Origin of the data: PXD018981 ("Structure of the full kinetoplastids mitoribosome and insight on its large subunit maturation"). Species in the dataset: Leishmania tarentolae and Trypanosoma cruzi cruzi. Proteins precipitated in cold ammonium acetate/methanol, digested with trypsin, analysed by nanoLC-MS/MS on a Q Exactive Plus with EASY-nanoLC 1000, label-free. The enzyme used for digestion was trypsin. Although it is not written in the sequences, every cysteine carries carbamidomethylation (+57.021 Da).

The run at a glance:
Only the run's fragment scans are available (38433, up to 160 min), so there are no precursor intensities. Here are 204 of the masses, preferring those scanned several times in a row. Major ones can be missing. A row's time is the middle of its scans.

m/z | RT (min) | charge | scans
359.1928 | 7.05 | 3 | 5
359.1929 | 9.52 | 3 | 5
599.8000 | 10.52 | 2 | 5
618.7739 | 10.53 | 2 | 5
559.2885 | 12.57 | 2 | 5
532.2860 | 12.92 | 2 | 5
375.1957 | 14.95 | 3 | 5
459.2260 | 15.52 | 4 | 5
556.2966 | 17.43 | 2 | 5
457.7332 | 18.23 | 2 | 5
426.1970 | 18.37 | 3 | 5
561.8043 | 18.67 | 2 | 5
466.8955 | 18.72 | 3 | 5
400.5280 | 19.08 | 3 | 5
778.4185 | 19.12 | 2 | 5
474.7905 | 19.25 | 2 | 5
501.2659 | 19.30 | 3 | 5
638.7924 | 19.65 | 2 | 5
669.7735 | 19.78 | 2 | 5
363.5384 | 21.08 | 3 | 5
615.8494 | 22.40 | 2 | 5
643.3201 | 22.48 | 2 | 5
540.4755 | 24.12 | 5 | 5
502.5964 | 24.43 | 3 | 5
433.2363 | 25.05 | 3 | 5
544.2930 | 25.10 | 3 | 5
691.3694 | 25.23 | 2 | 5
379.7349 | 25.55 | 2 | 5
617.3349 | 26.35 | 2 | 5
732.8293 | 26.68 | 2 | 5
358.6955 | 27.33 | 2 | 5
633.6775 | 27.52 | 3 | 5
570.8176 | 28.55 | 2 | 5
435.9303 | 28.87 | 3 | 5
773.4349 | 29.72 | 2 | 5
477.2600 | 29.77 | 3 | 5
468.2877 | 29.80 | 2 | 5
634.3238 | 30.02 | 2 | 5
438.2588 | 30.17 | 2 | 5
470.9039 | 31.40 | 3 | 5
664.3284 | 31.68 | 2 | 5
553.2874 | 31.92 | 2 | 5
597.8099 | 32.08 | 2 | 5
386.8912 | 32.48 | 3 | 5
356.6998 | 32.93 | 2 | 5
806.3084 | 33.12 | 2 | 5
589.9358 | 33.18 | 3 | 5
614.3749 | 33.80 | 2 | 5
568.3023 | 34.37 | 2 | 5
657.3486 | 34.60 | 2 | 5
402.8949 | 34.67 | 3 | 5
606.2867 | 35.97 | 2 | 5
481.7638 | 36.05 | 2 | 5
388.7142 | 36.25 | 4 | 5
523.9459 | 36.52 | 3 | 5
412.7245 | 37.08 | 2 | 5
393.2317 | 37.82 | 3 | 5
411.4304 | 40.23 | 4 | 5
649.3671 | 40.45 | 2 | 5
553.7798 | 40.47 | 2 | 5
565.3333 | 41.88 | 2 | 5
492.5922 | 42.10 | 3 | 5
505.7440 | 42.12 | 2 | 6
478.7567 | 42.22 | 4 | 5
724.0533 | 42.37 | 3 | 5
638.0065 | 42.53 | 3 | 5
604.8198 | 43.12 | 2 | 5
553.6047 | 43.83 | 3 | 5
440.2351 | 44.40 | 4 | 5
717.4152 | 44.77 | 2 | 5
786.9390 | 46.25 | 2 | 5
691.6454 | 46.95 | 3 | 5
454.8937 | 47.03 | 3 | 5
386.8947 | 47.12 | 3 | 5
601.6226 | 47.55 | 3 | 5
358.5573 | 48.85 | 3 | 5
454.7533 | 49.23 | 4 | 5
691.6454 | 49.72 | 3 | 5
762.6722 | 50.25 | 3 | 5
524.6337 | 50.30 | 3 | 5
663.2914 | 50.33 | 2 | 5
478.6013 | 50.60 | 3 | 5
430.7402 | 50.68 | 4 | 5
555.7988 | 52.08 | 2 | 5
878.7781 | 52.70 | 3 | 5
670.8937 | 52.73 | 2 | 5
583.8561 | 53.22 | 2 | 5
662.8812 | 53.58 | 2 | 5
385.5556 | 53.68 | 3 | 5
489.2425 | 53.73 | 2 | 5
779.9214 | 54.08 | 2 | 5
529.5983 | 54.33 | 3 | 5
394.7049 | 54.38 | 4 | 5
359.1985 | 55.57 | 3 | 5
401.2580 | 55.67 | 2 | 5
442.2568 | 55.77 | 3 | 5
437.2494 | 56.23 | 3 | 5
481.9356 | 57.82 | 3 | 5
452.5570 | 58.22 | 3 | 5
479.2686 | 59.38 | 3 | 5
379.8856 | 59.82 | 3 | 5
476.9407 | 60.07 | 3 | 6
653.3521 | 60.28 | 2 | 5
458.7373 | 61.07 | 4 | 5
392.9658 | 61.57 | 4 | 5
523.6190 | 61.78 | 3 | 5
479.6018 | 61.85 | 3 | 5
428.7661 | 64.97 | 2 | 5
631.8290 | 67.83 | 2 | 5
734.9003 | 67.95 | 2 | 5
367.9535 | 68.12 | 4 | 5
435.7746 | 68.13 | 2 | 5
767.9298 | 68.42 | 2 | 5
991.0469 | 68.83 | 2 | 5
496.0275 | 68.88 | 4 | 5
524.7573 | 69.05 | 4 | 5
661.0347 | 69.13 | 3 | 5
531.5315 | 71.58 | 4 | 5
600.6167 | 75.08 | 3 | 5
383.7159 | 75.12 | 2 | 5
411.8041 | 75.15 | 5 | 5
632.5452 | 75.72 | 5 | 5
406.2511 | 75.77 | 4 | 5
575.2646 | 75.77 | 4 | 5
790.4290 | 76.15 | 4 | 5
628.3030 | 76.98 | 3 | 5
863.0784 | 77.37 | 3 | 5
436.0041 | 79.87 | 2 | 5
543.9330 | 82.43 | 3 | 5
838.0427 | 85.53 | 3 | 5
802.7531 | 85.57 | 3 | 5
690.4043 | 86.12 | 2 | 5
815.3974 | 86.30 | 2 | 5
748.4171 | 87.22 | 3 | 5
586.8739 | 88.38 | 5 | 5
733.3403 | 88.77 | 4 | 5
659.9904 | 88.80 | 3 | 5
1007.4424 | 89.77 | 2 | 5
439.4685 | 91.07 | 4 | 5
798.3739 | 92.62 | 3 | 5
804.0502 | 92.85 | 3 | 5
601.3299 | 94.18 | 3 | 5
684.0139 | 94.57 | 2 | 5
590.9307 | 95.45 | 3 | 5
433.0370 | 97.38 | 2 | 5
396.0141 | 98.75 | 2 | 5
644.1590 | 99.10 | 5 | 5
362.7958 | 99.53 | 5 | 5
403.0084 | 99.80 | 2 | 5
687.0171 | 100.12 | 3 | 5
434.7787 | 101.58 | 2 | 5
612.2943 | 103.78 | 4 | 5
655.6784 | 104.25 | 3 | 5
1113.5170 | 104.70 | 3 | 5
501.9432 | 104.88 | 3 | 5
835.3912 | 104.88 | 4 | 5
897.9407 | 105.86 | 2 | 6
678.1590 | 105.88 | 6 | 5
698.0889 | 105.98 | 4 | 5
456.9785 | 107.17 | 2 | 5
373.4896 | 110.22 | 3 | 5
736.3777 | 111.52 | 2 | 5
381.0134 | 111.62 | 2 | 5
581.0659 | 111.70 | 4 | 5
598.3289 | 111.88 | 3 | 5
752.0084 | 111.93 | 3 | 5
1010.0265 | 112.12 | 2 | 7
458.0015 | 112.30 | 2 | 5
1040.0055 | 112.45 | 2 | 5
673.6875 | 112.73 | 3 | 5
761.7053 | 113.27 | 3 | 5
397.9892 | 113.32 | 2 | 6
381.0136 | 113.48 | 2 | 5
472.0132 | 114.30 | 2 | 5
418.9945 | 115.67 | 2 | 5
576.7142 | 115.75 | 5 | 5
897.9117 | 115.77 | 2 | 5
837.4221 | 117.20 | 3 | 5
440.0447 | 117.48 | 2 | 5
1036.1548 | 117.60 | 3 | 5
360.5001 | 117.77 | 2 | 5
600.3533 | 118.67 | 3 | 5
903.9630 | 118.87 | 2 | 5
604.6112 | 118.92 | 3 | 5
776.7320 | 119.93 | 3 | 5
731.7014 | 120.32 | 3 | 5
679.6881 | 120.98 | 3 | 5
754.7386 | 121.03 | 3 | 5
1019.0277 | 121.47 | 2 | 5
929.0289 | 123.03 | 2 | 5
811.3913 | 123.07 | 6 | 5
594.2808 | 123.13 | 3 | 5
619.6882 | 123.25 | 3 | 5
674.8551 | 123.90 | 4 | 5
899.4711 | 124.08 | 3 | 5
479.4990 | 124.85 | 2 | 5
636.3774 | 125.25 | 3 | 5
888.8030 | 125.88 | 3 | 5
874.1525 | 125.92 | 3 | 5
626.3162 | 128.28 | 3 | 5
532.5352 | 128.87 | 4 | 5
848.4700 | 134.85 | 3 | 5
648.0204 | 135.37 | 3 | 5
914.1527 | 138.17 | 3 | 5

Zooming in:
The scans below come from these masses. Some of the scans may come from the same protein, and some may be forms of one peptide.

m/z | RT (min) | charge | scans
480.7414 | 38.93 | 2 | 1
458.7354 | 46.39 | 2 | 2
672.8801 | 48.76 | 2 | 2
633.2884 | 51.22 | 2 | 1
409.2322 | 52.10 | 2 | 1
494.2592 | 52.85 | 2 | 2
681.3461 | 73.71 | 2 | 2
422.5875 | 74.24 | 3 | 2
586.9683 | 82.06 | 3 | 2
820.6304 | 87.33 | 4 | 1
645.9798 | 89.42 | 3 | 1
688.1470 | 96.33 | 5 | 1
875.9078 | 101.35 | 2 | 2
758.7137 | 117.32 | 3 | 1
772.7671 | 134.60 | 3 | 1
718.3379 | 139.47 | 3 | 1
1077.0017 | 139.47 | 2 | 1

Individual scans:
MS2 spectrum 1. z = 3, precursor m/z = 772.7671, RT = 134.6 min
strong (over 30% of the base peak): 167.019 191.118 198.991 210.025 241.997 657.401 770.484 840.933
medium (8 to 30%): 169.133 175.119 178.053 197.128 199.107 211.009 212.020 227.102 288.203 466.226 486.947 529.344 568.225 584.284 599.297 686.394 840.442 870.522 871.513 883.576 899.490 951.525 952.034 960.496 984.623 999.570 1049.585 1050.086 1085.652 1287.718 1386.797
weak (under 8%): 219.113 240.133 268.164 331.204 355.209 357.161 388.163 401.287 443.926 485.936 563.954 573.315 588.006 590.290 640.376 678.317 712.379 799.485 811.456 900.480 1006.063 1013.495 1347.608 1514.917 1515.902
Peak labels: {"175.119": "y1 +R", "288.203": "y2 +I", "401.287": "y3 +L", "529.344": "y4 +Q", "657.401": "y5 +Q", "770.484": "y6 +L", "883.576": "y7 +L", "984.623": "y8 +T", "1085.652": "y9 +T", "1287.718": "y11 +SD", "1386.797": "y12 +V", "871.513": "y15²⁺ +NLK", "951.525": "y16²⁺ +C", "1049.585": "y18²⁺ +PV", "219.113": "b2 +AF", "640.376": "y5-NH3", "191.118": "a2", "357.161": "internal PVC", "388.163": "internal CNL", "584.284": "internal PVCNL", "712.379": "internal PVCNLK", "952.034": "y16²⁺ iso1", "1050.086": "y18²⁺ iso1"}
Interpretation: AFPVCNLKVSDTTLLQQLIR
Confidence in the match: very strong

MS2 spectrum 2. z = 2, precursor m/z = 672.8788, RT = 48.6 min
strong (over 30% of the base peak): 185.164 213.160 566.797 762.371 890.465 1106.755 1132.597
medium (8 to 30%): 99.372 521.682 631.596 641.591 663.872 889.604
Peak labels: {"762.371": "y7", "890.465": "y8 +K", "1132.597": "y10 +IE", "566.797": "y10²⁺", "213.160": "b2 +VI", "185.164": "a2", "663.872": "parent-H2O²⁺"}
Interpretation: VIIEKGSSNLER
Confidence in the match: strong

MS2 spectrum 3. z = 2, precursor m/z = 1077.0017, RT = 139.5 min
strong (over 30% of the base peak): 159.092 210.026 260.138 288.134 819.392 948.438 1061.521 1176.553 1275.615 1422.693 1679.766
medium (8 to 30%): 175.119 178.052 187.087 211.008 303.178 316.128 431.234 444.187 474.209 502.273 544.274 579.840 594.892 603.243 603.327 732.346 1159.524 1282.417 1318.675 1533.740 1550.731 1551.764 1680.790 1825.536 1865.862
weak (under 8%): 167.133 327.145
Peak labels: {"175.119": "y1 +R", "303.178": "y2 +Q", "431.234": "y3 +Q", "502.273": "y4 +A", "603.327": "y5 +T", "819.392": "y7 +SE", "948.438": "y8 +E", "1061.521": "y9 +L", "1176.553": "y10 +D", "1275.615": "y11 +V", "1422.693": "y12 +F", "1550.731": "y13 +Q", "1679.766": "y14 +E", "1865.862": "y15 +W", "288.134": "b2 +TW", "474.209": "b3 +W", "1159.524": "y10-NH3", "260.138": "a2", "316.128": "internal WE", "444.187": "internal WEQ", "159.092": "imm W"}
Interpretation: TWWEQFVDLESETAQQR
Confidence in the match: very strong

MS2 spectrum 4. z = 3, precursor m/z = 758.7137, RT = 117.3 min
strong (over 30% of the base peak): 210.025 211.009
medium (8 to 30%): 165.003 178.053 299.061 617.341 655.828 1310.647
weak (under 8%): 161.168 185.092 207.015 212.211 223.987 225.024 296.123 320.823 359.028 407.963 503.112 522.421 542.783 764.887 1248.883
Peak labels: {"617.341": "y5", "542.783": "y9²⁺", "1310.647": "y11 +PE", "655.828": "y11²⁺", "764.887": "y13²⁺ +FA"}
Interpretation: GVYPSELFAPETTQHPIMTR
Confidence in the match: weak

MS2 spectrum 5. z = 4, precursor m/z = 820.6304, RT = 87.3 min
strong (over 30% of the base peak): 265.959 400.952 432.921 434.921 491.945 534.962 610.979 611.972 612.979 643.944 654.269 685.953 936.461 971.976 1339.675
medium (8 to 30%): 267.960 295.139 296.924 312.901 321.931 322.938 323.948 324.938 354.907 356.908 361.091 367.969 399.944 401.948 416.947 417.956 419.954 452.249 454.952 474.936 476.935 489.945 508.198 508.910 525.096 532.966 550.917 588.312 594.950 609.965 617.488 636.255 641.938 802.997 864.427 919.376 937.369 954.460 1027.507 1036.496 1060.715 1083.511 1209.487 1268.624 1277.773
Peak labels: {"452.249": "y4", "954.460": "y8", "1083.511": "y9 +E", "1268.624": "y11 +GK", "1339.675": "y12 +A", "864.427": "y16²⁺", "936.461": "y18²⁺ +GS", "971.976": "y19²⁺ +A", "654.269": "b6", "937.369": "b9 +PGE", "1209.487": "b12 +SGQ", "1027.507": "y20-NH3²⁺", "508.198": "b5-H2O", "636.255": "b6-H2O", "919.376": "b9-H2O"}
Interpretation: EGAMHQPGESGQQAGSSSTIAGKETWSQFSAK
Confidence in the match: strong

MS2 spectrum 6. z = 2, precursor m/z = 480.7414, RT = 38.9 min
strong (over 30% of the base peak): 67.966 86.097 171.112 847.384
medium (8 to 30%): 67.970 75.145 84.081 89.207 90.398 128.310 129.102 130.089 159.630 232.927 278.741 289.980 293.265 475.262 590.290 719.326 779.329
Peak labels: {"475.262": "y4", "590.290": "y5 +D", "719.326": "y6 +E", "847.384": "y8 +GA", "171.112": "b2 +LG", "86.097": "imm L/I"}
Interpretation: LGAEDVNSR
Confidence in the match: very strong

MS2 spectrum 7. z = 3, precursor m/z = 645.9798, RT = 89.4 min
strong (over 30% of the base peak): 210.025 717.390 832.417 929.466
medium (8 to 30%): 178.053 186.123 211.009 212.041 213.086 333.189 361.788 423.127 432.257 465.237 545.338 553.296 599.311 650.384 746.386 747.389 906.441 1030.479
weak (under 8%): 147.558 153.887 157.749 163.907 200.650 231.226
Peak labels: {"333.189": "y3 +TGR", "432.257": "y4 +V", "545.338": "y5 +L", "717.390": "y7 +GD", "832.417": "y8 +D", "929.466": "y9 +P", "465.237": "y9²⁺", "186.123": "b2 +GK", "599.311": "b6", "746.386": "b7 +F", "213.086": "internal PD"}
Interpretation: GKVQADFCTPDGDLVTGR
Confidence in the match: very strong

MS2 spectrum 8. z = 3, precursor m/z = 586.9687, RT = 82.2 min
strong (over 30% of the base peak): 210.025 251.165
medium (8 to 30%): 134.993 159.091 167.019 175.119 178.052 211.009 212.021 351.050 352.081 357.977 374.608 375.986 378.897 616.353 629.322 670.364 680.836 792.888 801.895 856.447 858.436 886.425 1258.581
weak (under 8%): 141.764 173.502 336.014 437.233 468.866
Peak labels: {"175.119": "y1 +R", "251.165": "y4²⁺ +AVR", "616.353": "y5 +D", "437.233": "y7²⁺ +WA", "680.836": "y11²⁺", "801.895": "y13²⁺ +EI", "629.322": "b5", "886.425": "b7 +QE", "1258.581": "b10 +WAD", "792.888": "b13²⁺ +AVR", "670.364": "y6-NH3", "856.447": "y7-NH3", "858.436": "a7", "159.091": "imm W"}
Interpretation: REITEQEWADAVRR
Confidence in the match: very strong

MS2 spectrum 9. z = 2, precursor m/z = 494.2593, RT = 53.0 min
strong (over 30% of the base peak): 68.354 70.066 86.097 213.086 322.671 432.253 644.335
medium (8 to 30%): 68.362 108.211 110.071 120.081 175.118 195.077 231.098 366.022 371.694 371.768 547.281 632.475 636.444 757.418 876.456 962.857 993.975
Peak labels: {"175.118": "y1 +R", "432.253": "y4 +GTV", "547.281": "y5 +D", "644.335": "y6 +P", "322.671": "y6²⁺", "757.418": "y7 +L", "231.098": "b2 +ET", "213.086": "b2-H2O", "70.066": "imm P", "86.097": "imm L/I"}
Interpretation: ETLPDGTVR
Confidence in the match: very strong

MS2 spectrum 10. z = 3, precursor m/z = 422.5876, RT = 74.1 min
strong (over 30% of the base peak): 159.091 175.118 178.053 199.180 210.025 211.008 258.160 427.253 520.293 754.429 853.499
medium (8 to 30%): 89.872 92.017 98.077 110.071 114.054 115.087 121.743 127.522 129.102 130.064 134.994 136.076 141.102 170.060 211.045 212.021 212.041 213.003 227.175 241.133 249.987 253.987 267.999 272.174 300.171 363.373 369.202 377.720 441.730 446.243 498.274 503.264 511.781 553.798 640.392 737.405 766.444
Peak labels: none made
Interpretation: no peptide assigned

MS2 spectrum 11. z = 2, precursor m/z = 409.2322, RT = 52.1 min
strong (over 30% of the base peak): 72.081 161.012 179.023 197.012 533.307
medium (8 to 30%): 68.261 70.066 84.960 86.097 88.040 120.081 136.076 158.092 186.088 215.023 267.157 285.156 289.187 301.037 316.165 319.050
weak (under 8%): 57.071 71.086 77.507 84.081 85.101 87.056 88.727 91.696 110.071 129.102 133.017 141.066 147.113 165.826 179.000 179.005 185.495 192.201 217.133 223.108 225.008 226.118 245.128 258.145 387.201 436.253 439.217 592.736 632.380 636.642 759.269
Peak labels: {"147.113": "y1 +K", "289.187": "y3 +AA", "436.253": "y4 +F", "533.307": "y5 +P", "267.157": "y5²⁺", "632.380": "y6 +V", "186.088": "b2 +NA", "285.156": "b3 +V", "129.102": "y1-H2O", "87.056": "a1", "158.092": "a2", "316.165": "internal PFA", "387.201": "internal PFAA", "70.066": "imm P", "72.081": "imm V", "84.081": "imm K-NH3", "120.081": "imm F"}
Interpretation: NAVPFAAK
Confidence in the match: very strong

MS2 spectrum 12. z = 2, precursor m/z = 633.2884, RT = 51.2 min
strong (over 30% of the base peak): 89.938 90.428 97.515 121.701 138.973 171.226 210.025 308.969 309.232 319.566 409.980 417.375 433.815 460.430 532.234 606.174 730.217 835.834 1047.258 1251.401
Peak labels: none made
Interpretation: unidentified

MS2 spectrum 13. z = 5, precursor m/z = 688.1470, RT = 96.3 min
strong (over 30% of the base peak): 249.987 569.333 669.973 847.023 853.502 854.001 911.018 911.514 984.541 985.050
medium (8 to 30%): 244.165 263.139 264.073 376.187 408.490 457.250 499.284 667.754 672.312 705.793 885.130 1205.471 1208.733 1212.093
Peak labels: none made
Interpretation: no confident match

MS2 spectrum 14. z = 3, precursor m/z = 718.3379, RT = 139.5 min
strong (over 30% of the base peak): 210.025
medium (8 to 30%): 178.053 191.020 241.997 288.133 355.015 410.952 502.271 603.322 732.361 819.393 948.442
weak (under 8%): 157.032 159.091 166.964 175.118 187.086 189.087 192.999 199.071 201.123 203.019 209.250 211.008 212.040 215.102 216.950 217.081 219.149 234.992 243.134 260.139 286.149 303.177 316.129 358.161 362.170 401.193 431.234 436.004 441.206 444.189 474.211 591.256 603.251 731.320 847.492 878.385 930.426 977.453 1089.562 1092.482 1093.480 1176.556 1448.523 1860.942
Same neutral mass as scan 3, at another charge and at about the same time. The peaks in common include that scan's y1, y2, y3, y4, y5, y7, y8 and y10.
Peak labels: {"175.118": "y1 +R", "303.177": "y2 +Q", "431.234": "y3 +Q", "502.271": "y4 +A", "603.322": "y5 +T", "732.361": "y6 +E", "819.393": "y7 +S", "948.442": "y8 +E", "1176.556": "y10 +DL", "288.133": "b2 +TW", "474.211": "b3 +W", "603.251": "b4 +E", "731.320": "b5 +Q", "878.385": "b6 +F", "977.453": "b7 +V", "1092.482": "b8 +D", "286.149": "y2-NH3", "401.193": "y7-H2O²⁺", "930.426": "y8-H2O", "260.139": "a2", "358.161": "internal DLE", "362.170": "internal FVD", "444.189": "internal WEQ", "591.256": "internal WEQF", "159.091": "imm W"}
Interpretation: TWWEQFVDLESETAQQR
Confidence in the match: very strong

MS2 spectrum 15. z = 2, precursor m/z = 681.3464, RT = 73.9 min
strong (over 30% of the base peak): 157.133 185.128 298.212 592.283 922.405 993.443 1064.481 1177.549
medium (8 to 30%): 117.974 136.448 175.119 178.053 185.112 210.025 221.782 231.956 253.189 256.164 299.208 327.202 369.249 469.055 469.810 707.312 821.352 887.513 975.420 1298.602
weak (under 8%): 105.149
Peak labels: {"175.119": "y1 +R", "592.283": "y5", "707.312": "y6 +D", "821.352": "y7 +N", "922.405": "y8 +T", "993.443": "y9 +A", "1064.481": "y10 +A", "1177.549": "y11 +L", "185.128": "b2 +AI", "298.212": "b3 +L", "369.249": "b4 +A", "975.420": "y9-H2O", "157.133": "a2", "256.164": "internal LAA"}
Interpretation: AILAATNDGCSLR
Confidence in the match: very strong

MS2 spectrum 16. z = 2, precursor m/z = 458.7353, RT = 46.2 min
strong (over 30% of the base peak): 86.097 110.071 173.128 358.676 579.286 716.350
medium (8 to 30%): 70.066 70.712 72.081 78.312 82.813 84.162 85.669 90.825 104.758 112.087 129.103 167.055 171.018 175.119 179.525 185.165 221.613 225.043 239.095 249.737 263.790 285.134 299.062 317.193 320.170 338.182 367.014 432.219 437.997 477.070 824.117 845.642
Peak labels: {"175.119": "y1 +R", "317.193": "y3 +AA", "432.219": "y4 +D", "579.286": "y5 +F", "716.350": "y6 +H", "358.676": "y6²⁺", "338.182": "b3 +SIH", "320.170": "b3-H2O", "173.128": "a2", "285.134": "internal HF", "86.097": "imm L/I", "110.071": "imm H", "112.087": "imm R-NH3"}
Interpretation: SIHFDAAR
Confidence in the match: very strong

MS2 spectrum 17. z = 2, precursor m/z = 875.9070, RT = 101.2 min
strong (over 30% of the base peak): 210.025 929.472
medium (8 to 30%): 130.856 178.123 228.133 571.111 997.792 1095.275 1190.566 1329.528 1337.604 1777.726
Peak labels: {"929.472": "y9", "1190.566": "y11 +CT", "1337.604": "y12 +F", "228.133": "b2 +VQ"}
Interpretation: VQADFCTPDGDLVTGR
Confidence in the match: strong

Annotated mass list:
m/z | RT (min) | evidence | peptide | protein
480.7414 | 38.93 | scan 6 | LGAEDVNSR | Uncharacterized protein (A0A7J6YF79)
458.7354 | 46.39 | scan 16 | SIHFDAAR | Uncharacterized protein (A0A7J6YF79)
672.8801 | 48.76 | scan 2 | VIIEKGSSNLER | Putative tRNA pseudouridine synthase A-like protein (A0A2V2VZS4)
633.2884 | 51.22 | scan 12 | not assigned | -
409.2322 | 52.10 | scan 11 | NAVPFAAK | Mitochondrial small ribosomal subunit Rsm22 (A0A2V2WPA2)
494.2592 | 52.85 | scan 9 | ETLPDGTVR | Putative tRNA pseudouridine synthase A-like protein (A0A2V2VZS4)
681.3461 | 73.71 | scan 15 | AILAATNDGCSLR | Uncharacterized protein (A0A7J6YF79)
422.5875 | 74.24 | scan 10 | not assigned | -
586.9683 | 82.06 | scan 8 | REITEQEWADAVRR | Mitochondrial small ribosomal subunit Rsm22 (A0A2V2WPA2)
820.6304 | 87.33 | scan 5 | EGAMHQPGESGQQAGSSSTIAGKETWSQFSAK | Mitochondrial small ribosomal subunit Rsm22 (A0A2V2WPA2)
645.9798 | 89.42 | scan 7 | GKVQADFCTPDGDLVTGR | Mitochondrial small ribosomal subunit Rsm22 (A0A2V2WPA2)
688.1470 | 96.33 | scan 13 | not assigned | -
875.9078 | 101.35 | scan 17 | VQADFCTPDGDLVTGR | Mitochondrial small ribosomal subunit Rsm22 (A0A2V2WPA2)
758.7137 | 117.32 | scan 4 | GVYPSELFAPETTQHPIMTR (uncertain) | Uncharacterized protein (A0A7J6YF79), if the peptide is right
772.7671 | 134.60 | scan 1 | AFPVCNLKVSDTTLLQQLIR | Dihydrolipoamide acetyltransferase (A0A7J6XTZ5)
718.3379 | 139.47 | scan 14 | TWWEQFVDLESETAQQR | Mitochondrial small ribosomal subunit Rsm22 (A0A2V2WPA2)
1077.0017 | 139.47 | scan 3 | TWWEQFVDLESETAQQR | Mitochondrial small ribosomal subunit Rsm22 (A0A2V2WPA2)

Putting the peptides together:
- Scans 2 and 9: 2 peptides of Putative tRNA pseudouridine synthase A-like protein (C4B63_4g514, A0A2V2VZS4, Trypanosoma cruzi). These scans cover residues 235-243 and 453-464 of its 608 residues.
- Scans 3, 5, 7, 8, 11, 14 and 17: 6 peptides of Mitochondrial small ribosomal subunit Rsm22 (C3747_69g130, A0A2V2WPA2, Trypanosoma cruzi). These scans cover residues 50-81, 453-469, 828-845, 981-994 and 1005-1012 of its 1037 residues.
- Scans 6, 15 and 16: 3 peptides of Uncharacterized protein (ECC02_001641, A0A7J6YF79, Trypanosoma cruzi). These scans cover residues 785-792, 1177-1185 and 1606-1618 of its 1755 residues. Scan 4 may belong here too.